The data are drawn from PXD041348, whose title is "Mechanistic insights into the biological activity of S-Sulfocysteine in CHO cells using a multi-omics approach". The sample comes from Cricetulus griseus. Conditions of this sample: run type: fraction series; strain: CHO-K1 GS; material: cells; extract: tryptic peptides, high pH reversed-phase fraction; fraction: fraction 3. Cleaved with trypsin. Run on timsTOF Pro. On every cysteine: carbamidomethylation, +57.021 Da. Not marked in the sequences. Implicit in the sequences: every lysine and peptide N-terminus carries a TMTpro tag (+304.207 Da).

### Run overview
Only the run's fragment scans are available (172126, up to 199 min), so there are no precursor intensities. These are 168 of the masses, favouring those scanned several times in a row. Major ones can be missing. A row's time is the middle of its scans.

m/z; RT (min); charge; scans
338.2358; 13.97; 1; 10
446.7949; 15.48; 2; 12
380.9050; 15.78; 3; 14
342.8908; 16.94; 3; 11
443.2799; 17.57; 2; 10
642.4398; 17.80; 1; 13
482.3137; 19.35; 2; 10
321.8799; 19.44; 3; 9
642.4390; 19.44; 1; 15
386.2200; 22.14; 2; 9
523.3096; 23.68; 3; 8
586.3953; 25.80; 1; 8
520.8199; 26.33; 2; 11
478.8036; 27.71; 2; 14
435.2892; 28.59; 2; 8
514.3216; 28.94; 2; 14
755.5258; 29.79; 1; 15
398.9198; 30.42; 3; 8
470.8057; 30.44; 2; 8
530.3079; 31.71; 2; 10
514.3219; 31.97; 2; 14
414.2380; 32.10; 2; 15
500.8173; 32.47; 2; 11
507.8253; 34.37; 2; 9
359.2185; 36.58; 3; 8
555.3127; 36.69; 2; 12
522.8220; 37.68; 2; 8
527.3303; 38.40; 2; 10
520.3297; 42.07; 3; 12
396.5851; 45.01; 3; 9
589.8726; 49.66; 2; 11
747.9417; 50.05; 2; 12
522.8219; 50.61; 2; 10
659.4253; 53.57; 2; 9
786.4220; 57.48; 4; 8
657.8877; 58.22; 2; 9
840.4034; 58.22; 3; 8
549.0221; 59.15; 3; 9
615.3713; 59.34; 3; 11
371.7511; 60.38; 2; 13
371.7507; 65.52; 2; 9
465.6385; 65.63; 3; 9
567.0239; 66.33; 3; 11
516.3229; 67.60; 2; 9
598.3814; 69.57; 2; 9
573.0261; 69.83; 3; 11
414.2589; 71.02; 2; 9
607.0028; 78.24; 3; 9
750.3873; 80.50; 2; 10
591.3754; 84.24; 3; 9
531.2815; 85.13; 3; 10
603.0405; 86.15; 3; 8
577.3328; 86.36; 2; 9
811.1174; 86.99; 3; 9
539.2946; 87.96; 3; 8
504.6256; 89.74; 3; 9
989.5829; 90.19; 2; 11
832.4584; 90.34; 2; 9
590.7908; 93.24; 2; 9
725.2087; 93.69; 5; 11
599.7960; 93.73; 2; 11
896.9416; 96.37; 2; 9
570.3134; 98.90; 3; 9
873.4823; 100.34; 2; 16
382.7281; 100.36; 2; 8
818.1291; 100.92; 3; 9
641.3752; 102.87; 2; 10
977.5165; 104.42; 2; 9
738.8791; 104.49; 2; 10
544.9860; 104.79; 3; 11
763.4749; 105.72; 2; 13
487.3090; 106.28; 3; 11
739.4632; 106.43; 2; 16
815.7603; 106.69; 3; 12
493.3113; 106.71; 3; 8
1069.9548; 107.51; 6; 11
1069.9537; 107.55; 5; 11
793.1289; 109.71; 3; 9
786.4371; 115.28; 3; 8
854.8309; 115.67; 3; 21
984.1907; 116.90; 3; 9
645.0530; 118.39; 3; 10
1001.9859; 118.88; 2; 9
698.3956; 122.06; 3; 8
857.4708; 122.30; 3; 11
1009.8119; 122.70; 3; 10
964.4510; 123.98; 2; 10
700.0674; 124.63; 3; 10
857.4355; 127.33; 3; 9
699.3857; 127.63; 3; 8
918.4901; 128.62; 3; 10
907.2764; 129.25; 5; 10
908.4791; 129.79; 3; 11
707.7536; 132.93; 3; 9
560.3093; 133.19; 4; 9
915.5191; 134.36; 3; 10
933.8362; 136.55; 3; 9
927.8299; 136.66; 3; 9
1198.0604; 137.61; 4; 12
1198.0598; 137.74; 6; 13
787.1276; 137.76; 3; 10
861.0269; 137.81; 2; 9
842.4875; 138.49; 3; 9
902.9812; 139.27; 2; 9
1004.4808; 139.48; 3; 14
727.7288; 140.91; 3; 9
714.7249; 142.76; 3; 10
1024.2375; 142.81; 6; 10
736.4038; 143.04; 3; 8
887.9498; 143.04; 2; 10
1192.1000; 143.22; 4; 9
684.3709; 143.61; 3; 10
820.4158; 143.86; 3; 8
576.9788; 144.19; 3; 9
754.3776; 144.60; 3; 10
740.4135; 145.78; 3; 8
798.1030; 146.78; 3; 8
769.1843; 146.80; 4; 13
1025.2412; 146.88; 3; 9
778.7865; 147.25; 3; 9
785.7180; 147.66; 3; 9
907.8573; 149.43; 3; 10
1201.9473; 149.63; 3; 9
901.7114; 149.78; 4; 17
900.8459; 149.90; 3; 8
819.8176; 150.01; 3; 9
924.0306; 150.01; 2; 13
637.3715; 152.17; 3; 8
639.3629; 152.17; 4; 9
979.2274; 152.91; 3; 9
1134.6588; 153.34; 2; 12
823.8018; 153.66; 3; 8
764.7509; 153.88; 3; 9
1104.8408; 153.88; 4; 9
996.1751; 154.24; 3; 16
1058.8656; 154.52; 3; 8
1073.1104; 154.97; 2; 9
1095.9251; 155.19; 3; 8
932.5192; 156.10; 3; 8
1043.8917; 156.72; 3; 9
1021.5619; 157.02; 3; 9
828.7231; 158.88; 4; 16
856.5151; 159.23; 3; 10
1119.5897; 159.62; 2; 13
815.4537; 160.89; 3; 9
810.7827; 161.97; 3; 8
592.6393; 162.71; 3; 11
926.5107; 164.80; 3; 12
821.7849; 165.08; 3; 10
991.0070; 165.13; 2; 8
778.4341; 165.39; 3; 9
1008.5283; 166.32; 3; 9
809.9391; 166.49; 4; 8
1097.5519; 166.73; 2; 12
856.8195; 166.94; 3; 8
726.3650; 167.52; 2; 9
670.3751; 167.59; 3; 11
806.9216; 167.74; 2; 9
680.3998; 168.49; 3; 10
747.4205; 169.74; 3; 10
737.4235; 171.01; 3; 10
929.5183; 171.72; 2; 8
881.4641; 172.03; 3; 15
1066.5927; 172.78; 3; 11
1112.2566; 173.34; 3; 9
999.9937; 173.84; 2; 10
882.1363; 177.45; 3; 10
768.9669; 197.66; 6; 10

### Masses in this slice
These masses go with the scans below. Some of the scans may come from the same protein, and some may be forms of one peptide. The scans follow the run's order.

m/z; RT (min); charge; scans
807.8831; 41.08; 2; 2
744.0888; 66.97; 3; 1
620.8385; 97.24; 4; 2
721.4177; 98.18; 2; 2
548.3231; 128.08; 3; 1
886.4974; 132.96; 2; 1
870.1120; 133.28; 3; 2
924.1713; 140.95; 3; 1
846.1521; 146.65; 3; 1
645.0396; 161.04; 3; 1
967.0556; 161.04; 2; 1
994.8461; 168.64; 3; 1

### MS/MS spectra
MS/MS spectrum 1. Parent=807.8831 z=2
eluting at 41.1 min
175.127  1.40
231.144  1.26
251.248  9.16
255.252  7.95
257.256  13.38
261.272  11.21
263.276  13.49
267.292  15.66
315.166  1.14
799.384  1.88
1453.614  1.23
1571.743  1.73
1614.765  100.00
Hits:
1. ITCSANQNSCR [low]
Source protein: Phospholipase A2 (Pla2g2a, G3HU37), if the peptide is right
Ion assignments: {"1614.77": "precursor", "799.38": "precursor-NH3^2"}

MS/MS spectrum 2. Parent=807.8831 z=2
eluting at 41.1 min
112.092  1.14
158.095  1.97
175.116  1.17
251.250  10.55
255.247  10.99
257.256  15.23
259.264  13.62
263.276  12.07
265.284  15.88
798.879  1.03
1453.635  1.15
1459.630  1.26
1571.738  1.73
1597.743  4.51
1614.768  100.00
Hits:
1. ITCSANQNSCR [low]
Source protein: Phospholipase A2 (Pla2g2a, G3HU37), if the peptide is right
Ion assignments: {"1614.77": "precursor", "158.10": "y1-NH3", "175.12": "y1", "798.88": "precursor-H2O^2"}

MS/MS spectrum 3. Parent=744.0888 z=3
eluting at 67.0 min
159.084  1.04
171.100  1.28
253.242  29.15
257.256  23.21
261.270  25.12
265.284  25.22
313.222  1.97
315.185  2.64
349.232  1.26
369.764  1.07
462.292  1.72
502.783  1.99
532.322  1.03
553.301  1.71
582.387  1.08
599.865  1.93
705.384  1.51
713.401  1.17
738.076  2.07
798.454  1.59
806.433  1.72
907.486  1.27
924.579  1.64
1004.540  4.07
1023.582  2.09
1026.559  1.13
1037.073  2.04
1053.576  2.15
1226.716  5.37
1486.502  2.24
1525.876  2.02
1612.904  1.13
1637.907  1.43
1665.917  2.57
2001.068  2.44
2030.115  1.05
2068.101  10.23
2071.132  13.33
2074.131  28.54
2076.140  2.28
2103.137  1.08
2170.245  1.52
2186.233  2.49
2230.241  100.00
Hits:
1. KADTTTPTTSAITASR [fairly high]
Source protein: Bromodomain containing 3 (Brd3, A0A8C2ML71)
Ion assignments: {"2230.24": "precursor", "1226.72": "b6", "1004.54": "y10", "1665.92": "b11-H2O", "738.08": "precursor-H2O^3", "1525.88": "b9", "806.43": "y8", "462.29": "b3^2", "553.30": "y11^2", "798.45": "b10-NH3^2", "705.38": "y7", "907.49": "y9", "1612.90": "b10"}

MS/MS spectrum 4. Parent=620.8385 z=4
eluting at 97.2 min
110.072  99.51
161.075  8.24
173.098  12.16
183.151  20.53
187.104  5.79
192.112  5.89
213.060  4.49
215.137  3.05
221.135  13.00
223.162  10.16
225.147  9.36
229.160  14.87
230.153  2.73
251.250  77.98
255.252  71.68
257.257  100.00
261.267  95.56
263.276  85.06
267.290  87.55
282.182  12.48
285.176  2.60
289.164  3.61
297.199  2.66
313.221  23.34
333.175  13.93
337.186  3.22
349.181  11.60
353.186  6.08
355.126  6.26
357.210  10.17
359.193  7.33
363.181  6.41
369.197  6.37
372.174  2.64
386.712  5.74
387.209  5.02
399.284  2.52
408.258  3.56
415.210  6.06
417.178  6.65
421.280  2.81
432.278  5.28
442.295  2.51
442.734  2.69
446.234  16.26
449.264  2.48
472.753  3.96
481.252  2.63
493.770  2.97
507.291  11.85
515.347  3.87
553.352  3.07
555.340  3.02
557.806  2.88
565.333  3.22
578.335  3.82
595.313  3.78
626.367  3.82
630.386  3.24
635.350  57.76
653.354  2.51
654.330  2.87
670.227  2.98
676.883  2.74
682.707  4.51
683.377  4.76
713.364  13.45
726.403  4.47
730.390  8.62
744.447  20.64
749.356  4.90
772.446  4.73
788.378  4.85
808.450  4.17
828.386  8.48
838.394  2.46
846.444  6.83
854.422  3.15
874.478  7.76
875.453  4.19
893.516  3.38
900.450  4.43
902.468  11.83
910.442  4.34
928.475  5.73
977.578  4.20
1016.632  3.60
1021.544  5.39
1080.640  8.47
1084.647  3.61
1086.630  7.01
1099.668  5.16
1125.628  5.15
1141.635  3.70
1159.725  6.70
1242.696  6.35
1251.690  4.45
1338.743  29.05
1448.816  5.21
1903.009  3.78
Hits:
1. MAAGHELQPLAIVDQRPSSR [fairly high]
Source protein: Gap junction protein (Gja1, Q80Z93)
Ion assignments: {"110.07": "immonium H", "635.35": "b4", "1338.74": "y12", "446.23": "y4", "713.36": "y6-NH3", "282.18": "PLA internal", "507.29": "b2", "349.18": "y3", "730.39": "y6", "828.39": "y7-NH3", "846.44": "y15-NH3^2", "386.71": "b5^2", "1448.82": "y13-H2O", "472.75": "y8^2", "578.34": "b3", "1903.01": "y17", "408.26": "a1"}

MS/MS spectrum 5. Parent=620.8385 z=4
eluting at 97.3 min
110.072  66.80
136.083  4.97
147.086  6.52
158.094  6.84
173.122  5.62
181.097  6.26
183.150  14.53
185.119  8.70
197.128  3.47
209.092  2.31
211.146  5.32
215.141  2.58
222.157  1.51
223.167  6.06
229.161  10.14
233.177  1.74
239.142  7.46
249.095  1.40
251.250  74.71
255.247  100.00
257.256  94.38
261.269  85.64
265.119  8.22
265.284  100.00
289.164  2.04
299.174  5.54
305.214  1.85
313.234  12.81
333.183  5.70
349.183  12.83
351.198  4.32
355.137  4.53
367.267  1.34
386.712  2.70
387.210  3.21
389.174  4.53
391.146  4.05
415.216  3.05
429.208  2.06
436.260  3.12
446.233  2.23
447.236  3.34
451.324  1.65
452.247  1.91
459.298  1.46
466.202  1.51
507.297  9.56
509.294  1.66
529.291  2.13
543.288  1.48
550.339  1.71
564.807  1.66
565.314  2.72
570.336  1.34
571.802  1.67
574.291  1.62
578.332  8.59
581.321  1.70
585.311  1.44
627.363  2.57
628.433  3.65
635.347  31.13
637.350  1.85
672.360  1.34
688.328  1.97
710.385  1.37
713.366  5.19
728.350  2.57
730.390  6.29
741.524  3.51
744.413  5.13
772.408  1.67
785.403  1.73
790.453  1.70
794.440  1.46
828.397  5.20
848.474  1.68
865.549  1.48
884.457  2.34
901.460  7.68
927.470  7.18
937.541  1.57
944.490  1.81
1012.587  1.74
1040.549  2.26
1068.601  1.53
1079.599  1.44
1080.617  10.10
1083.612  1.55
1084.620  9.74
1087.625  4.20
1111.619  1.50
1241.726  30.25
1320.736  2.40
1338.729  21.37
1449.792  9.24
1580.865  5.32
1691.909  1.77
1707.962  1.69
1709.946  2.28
The same precursor as scan 4 and at about the same time. Shared peaks include scan 4's b2, b3, b4, b5^2, y3, y4, y6 and y12.
Hits:
1. MAAGHELQPLAIVDQRPSSR [high]
Source protein: Gap junction protein (Gja1, Q80Z93)
Ion assignments: {"110.07": "immonium H", "635.35": "b4", "1338.73": "y12", "349.18": "y3", "507.30": "b2", "1449.79": "y13-NH3", "578.33": "b3", "901.46": "b6", "927.47": "y8-NH3", "158.09": "y1-NH3", "730.39": "y6", "828.40": "y7-NH3", "713.37": "y6-NH3", "744.41": "a5", "436.26": "b1", "386.71": "b5^2", "1320.74": "y12-H2O", "1040.55": "y9-NH3", "446.23": "y4", "529.29": "y9^2", "429.21": "y4-NH3", "305.21": "tag ion", "944.49": "y8", "1691.91": "y15-NH3", "550.34": "a3", "790.45": "y14^2", "772.41": "b5", "571.80": "b8^2", "564.81": "y10^2", "585.31": "y5-NH3"}

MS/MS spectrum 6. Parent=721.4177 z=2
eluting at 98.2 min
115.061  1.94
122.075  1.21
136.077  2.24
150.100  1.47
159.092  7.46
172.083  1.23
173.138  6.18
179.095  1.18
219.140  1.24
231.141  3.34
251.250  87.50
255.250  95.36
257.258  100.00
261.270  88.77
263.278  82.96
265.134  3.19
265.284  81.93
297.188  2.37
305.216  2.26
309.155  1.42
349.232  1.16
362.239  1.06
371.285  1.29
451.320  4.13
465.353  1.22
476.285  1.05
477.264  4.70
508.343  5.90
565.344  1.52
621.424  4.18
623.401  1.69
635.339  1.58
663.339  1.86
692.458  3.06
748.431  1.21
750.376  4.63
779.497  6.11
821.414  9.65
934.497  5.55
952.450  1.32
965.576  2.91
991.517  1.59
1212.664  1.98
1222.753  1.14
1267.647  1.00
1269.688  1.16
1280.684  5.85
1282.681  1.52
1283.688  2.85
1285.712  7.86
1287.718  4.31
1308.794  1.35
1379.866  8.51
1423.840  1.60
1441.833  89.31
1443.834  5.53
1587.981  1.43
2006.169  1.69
Hits:
1. GDWSALGK [fairly high]
Source protein: Gap junction protein (Gja1, Q80Z93)
Ion assignments: {"1441.83": "precursor", "821.41": "b5", "159.09": "immonium W", "779.50": "y5", "508.34": "y2", "934.50": "b6", "477.26": "b2", "750.38": "b4", "621.42": "y3", "451.32": "y1", "692.46": "y4", "965.58": "y6", "305.22": "tag ion", "663.34": "b3", "991.52": "b7", "362.24": "b1"}

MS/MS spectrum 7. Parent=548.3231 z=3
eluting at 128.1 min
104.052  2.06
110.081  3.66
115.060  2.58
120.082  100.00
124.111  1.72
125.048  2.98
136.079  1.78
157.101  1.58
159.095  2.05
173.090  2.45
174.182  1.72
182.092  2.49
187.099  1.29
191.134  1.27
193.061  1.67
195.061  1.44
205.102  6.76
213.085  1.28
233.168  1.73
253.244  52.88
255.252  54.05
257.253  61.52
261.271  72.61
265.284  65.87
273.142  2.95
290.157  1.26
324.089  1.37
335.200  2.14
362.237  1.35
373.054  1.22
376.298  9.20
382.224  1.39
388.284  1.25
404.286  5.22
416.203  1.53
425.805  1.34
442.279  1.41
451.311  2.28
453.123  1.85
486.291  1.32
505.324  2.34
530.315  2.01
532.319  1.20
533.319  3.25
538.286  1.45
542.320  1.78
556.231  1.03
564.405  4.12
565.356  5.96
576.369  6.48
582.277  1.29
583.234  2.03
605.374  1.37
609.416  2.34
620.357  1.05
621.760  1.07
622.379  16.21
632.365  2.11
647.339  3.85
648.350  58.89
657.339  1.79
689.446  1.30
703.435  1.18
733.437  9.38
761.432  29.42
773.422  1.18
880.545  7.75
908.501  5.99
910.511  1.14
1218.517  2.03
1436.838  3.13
Hits:
1. VEDLFIGNK [high]
Source protein: Nucleoside diphosphate kinase homolog 7 (Nme7, A0A9J7JYC5)
Ion assignments: {"120.08": "immonium F", "648.35": "b3", "761.43": "b4", "622.38": "y3", "733.44": "a4", "908.50": "b5", "565.36": "y2", "404.29": "b1", "533.32": "b2", "505.32": "a2", "451.31": "y1", "542.32": "precursor-H2O^3", "620.36": "y8^2"}

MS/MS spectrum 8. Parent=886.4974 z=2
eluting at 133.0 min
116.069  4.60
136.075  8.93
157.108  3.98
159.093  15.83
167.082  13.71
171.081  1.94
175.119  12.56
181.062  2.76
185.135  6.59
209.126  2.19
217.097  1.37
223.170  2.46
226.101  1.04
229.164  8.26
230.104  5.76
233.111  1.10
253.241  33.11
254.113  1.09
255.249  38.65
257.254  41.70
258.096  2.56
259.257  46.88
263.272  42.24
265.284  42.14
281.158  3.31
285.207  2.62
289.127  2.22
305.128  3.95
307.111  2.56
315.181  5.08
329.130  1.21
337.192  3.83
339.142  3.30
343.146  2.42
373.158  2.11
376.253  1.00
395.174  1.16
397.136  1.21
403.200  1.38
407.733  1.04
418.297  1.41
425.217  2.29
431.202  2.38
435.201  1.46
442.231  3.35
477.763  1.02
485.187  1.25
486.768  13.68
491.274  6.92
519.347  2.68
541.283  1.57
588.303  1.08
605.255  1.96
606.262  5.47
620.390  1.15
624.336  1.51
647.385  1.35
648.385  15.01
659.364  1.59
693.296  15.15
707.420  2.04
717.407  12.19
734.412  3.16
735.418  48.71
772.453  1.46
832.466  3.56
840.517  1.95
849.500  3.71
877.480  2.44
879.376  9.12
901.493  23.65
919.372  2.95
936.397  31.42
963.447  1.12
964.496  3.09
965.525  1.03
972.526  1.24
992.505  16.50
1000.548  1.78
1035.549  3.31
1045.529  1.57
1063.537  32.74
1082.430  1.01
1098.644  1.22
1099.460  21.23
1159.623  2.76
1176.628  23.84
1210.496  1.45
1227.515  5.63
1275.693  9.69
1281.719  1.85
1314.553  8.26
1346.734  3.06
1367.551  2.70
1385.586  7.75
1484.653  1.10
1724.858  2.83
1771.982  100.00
Hits:
1. ADPALCFLEK [fairly high]
Source protein: Chromodomain-helicase-DNA-binding protein 8 (CHD8, A0A061IJY5)
Ion assignments: {"1771.98": "precursor", "491.27": "b2", "840.52": "y4", "1281.72": "y8", "1000.55": "y5", "659.36": "b4", "772.45": "b5", "376.25": "b1"}
Likely co-fragmented peptide: LTESPCALVASQYGWSGNMER (3+), giving y1 175.12, y3 435.20, b2 519.35, b3 648.39, y6 693.30, b4 735.42, y7 879.38, y8 936.40, b6 992.51, b7 1063.54, y9 1099.46, b8 1176.63, y10 1227.52, b9 1275.69, y11 1314.55, b10 1346.73, y12 1385.59, y13 1484.65

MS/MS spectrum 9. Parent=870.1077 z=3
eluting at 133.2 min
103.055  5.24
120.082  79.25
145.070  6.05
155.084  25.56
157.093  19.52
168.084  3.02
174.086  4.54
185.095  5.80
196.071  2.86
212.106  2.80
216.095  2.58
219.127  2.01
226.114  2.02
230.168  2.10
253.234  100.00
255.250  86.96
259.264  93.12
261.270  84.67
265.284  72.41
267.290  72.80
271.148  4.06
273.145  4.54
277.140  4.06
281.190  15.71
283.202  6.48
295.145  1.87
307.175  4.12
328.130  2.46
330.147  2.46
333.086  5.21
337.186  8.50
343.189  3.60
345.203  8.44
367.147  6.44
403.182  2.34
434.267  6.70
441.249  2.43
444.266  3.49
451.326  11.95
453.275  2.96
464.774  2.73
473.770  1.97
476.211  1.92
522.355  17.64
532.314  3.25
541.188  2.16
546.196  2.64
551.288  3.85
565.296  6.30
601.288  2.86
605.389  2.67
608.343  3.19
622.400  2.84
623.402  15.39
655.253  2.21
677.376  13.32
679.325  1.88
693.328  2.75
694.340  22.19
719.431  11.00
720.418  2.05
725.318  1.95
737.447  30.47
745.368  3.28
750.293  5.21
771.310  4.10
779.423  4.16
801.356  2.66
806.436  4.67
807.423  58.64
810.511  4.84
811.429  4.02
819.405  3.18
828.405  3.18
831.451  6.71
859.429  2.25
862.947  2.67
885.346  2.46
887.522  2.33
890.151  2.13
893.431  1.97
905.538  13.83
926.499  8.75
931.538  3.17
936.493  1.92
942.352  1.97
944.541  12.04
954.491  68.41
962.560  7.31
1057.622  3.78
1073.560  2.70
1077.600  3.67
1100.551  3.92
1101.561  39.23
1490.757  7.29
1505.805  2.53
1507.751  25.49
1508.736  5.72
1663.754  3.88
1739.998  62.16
Hits:
1. EMELFFPSSGGCGPANTAK [high]
Source protein: Nucleoside diphosphate kinase homolog 7 (Nme7, A0A9J7JYC5)
Ion assignments: {"120.08": "immonium F", "954.49": "b5", "807.42": "b4", "1101.56": "b6", "737.45": "y4", "1507.75": "y13", "694.34": "b3", "522.36": "y2", "623.40": "y3", "905.54": "y6", "944.54": "y7-H2O", "719.43": "y4-H2O", "926.50": "a5", "962.56": "y7", "565.30": "b2", "444.27": "y6-H2O^2", "745.37": "y13-H2O^2", "819.41": "y14-NH3^2", "453.28": "y6^2", "1073.56": "a6", "605.39": "y3-H2O", "546.20": "PSSGGC internal", "887.52": "y6-H2O", "720.42": "y4-NH3"}

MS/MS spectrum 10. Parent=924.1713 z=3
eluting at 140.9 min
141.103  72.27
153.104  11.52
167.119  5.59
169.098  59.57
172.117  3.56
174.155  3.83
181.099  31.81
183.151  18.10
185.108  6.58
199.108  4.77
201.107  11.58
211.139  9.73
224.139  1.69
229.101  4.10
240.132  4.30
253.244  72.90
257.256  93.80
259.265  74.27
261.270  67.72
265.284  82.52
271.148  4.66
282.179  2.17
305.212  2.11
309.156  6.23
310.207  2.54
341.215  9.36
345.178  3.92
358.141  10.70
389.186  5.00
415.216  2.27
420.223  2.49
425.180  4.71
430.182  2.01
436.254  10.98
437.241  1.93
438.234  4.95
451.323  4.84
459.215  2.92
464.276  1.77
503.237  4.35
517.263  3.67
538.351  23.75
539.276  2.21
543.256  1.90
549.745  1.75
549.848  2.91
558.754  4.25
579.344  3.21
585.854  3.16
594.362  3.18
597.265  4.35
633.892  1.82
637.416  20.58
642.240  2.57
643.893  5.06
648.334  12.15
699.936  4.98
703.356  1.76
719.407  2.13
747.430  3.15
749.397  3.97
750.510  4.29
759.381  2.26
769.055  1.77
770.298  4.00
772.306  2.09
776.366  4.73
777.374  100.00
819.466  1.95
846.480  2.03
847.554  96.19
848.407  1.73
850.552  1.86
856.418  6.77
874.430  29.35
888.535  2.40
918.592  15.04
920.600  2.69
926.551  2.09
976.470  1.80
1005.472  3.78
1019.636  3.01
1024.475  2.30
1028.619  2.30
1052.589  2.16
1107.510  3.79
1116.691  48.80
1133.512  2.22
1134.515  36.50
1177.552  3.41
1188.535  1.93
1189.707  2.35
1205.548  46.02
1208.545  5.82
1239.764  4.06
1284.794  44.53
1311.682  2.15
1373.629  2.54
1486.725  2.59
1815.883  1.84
Hits:
1. MPDEPMEAPALPAPTAPIVSK [high]
Source protein: Bromodomain containing 3 (Brd3, A0A8C2ML71)
Ion assignments: {"777.37": "b4", "847.55": "y5", "1116.69": "y8", "1205.55": "b8", "1284.79": "y10", "1134.52": "b7", "874.43": "b5", "538.35": "y2", "637.42": "y3", "918.59": "y6", "648.33": "b3", "436.25": "b1", "358.14": "EPM internal", "856.42": "b5-H2O", "438.23": "PAPTA internal", "451.32": "y1", "597.27": "PMEAPA internal", "240.13": "APA internal", "750.51": "y4", "1005.47": "b6", "1177.55": "a8", "594.36": "y9^2", "585.85": "y9-NH3^2", "1019.64": "y7", "549.85": "y8-H2O^2", "1486.73": "b11", "310.21": "y3-H2O^2", "1373.63": "b10", "282.18": "PAL internal", "305.21": "tag ion", "633.89": "y10-H2O^2"}

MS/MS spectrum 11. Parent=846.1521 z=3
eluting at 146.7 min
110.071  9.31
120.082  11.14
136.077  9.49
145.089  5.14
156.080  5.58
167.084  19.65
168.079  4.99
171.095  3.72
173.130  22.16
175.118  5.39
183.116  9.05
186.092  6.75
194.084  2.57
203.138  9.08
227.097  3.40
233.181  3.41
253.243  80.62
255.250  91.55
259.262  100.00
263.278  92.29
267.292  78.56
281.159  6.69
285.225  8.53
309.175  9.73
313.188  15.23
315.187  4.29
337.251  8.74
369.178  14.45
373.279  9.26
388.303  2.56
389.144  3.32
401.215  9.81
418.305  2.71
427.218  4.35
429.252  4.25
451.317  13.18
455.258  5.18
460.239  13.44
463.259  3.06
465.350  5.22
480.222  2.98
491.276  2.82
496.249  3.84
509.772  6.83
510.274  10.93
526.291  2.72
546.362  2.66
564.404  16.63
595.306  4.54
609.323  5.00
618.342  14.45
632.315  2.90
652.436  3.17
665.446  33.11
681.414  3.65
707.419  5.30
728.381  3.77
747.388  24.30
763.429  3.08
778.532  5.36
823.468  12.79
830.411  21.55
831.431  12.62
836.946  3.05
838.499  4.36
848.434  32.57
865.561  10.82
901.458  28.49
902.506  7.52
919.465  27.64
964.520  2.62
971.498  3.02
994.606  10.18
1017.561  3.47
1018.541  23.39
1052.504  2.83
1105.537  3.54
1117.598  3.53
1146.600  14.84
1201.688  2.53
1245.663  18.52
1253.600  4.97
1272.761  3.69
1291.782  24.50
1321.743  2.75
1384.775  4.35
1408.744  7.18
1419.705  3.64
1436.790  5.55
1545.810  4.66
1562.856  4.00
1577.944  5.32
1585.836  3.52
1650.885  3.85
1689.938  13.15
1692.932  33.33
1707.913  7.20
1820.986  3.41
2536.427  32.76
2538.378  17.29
Hits:
1. SPEETAVQVPSLESLTLK [high]
Source protein: Chromodomain-helicase-DNA-binding protein 8 (CHD8, A0A061IJY5)
Ion assignments: {"665.45": "y3", "2536.43": "precursor", "848.43": "b5", "901.46": "b6-H2O", "919.47": "b6", "1291.78": "y9", "747.39": "b4", "1018.54": "b7", "830.41": "b5-H2O", "1245.66": "b9", "564.40": "y2", "1146.60": "b8", "618.34": "b3", "451.32": "y1", "865.56": "y5", "994.61": "y6", "778.53": "y4", "427.22": "PSLE internal"}

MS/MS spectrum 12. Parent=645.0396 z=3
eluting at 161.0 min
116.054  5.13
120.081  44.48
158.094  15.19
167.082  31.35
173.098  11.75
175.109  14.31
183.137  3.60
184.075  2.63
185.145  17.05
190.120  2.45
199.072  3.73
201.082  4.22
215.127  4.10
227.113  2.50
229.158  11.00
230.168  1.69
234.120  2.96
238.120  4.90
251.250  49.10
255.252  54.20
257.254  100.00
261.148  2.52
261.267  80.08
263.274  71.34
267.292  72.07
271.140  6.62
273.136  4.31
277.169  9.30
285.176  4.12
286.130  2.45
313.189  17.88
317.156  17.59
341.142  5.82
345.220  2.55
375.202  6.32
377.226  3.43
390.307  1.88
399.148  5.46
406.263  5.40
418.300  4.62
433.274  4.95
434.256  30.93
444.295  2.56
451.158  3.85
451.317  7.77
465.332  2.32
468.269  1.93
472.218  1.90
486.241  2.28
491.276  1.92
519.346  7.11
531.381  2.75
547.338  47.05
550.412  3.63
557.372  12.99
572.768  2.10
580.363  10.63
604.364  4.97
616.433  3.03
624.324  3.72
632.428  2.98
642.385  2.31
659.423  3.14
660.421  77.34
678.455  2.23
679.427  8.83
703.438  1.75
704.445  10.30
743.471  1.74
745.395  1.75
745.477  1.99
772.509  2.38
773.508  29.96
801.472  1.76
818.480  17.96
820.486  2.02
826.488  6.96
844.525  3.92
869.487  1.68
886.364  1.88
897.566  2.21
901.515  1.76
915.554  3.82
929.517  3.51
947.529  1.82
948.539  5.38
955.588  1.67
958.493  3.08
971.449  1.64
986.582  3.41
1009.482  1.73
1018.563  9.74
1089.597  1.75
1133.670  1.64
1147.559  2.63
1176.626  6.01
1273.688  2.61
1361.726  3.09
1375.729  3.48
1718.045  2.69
Hits:
1. ELLPSAAENFLVLGR [high]
Source protein: IQ calmodulin-binding motif-containing protein 1 (Iqcb1, G3HAJ2)
Ion assignments: {"660.42": "b3", "547.34": "b2", "120.08": "immonium F", "434.26": "b1", "818.48": "y7", "158.09": "y1-NH3", "557.37": "y5", "704.45": "y6", "1018.56": "y9", "519.35": "a2", "826.49": "b5-H2O", "375.20": "NFL internal", "1176.63": "y11", "406.26": "a1", "844.53": "b5", "915.55": "b6", "929.52": "y8-H2O", "986.58": "b7", "632.43": "a3", "1273.69": "y12", "444.30": "y4", "345.22": "y3", "947.53": "y8", "801.47": "y7-NH3", "1089.60": "y10"}

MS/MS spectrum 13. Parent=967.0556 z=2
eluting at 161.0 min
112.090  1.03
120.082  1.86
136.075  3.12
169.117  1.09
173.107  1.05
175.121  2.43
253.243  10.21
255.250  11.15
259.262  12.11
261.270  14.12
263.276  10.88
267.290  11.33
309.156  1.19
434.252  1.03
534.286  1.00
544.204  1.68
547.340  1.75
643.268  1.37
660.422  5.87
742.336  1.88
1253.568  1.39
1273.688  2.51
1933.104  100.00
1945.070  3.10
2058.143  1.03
The same neutral mass as scan 12, in a different charge state and at about the same time. The peaks in common include that scan's b1, b2, b3 and y12.
Hits:
1. ELLPSAAENFLVLGR [fairly high]
Source protein: IQ calmodulin-binding motif-containing protein 1 (Iqcb1, G3HAJ2)
Ion assignments: {"1933.10": "precursor", "660.42": "b3", "1273.69": "y12", "175.12": "y1", "120.08": "immonium F", "547.34": "b2", "434.25": "b1"}

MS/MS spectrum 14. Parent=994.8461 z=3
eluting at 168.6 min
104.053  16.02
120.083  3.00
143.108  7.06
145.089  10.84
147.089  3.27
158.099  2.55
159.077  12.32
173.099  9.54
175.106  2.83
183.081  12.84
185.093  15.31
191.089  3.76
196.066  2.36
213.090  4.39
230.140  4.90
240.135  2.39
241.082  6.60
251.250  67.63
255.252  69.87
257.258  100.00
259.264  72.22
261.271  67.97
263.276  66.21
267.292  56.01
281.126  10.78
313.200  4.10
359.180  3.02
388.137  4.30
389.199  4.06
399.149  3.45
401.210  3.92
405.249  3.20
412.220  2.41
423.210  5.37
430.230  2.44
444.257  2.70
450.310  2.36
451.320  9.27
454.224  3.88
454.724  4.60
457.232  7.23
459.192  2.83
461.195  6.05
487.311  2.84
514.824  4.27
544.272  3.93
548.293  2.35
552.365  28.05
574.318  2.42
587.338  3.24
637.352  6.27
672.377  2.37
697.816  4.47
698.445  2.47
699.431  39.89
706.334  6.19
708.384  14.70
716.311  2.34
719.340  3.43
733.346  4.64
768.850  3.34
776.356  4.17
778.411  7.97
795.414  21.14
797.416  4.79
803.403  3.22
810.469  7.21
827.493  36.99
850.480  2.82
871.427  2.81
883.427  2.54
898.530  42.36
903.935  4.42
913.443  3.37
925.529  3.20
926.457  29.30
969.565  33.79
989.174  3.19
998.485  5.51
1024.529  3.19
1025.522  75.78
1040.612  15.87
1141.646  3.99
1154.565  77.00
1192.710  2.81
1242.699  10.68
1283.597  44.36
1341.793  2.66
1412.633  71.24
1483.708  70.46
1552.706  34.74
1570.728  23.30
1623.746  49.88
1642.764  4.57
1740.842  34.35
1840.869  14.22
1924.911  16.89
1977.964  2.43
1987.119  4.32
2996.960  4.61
Hits:
1. SSSAASMVEEEASAVTTAAAQFTK [high]
Source protein: Chromodomain-helicase-DNA-binding protein 8 (CHD8, A0A061IJY5)
Ion assignments: {"1154.57": "b9", "1025.52": "b8", "1412.63": "b11", "1483.71": "b12", "1623.75": "b14-H2O", "1283.60": "b10", "898.53": "y5", "699.43": "y3", "827.49": "y4", "1552.71": "b13-H2O", "1740.84": "b15", "969.57": "y6", "926.46": "b7", "552.37": "y2", "1570.73": "b13", "795.41": "b6", "1924.91": "b17-H2O", "104.05": "immonium M", "1040.61": "y7", "708.38": "b5", "159.08": "SA internal", "1242.70": "y9", "451.32": "y1", "810.47": "y4-NH3", "637.35": "b4", "388.14": "EEE internal", "1141.65": "y8", "405.25": "y4-H2O^2", "989.17": "precursor-NH3^3", "120.08": "immonium F", "548.29": "b3-H2O"}

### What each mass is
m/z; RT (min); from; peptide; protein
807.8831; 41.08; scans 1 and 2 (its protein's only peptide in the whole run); ITCSANQNSCR (uncertain); Pla2g2a, if the peptide is right (rests on one peptide)
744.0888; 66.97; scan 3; KADTTTPTTSAITASR; Brd3
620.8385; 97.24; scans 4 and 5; MAAGHELQPLAIVDQRPSSR; Gja1
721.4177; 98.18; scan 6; GDWSALGK; Gja1
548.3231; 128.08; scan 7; VEDLFIGNK; Nme7
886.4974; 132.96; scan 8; ADPALCFLEK; CHD8
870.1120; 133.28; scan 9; EMELFFPSSGGCGPANTAK; Nme7
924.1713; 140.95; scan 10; MPDEPMEAPALPAPTAPIVSK; Brd3
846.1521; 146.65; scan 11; SPEETAVQVPSLESLTLK; CHD8
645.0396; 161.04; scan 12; ELLPSAAENFLVLGR; Iqcb1
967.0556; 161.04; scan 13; ELLPSAAENFLVLGR; Iqcb1
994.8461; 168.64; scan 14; SSSAASMVEEEASAVTTAAAQFTK; CHD8

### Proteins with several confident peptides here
- Scans 3 and 10: 2 peptides of Bromodomain containing 3 (Brd3, A0A8C2ML71). These scans cover residues 245-260 and 415-435 of its 744 residues.
- Scans 4, 5 and 6: 2 peptides of Gap junction protein (Gja1, Q80Z93). These scans cover residues 2-9 and 347-366 of its 382 residues.
- Scans 7 and 9: 2 peptides of Nucleoside diphosphate kinase homolog 7 (Nme7, A0A9J7JYC5). These scans cover residues 80-88 and 240-258 of its 433 residues.
- Scans 8, 11 and 14: 3 peptides of Chromodomain-helicase-DNA-binding protein 8 (CHD8, A0A061IJY5). These scans cover residues 1816-1825, 2174-2191 and 2384-2407 of its 2745 residues.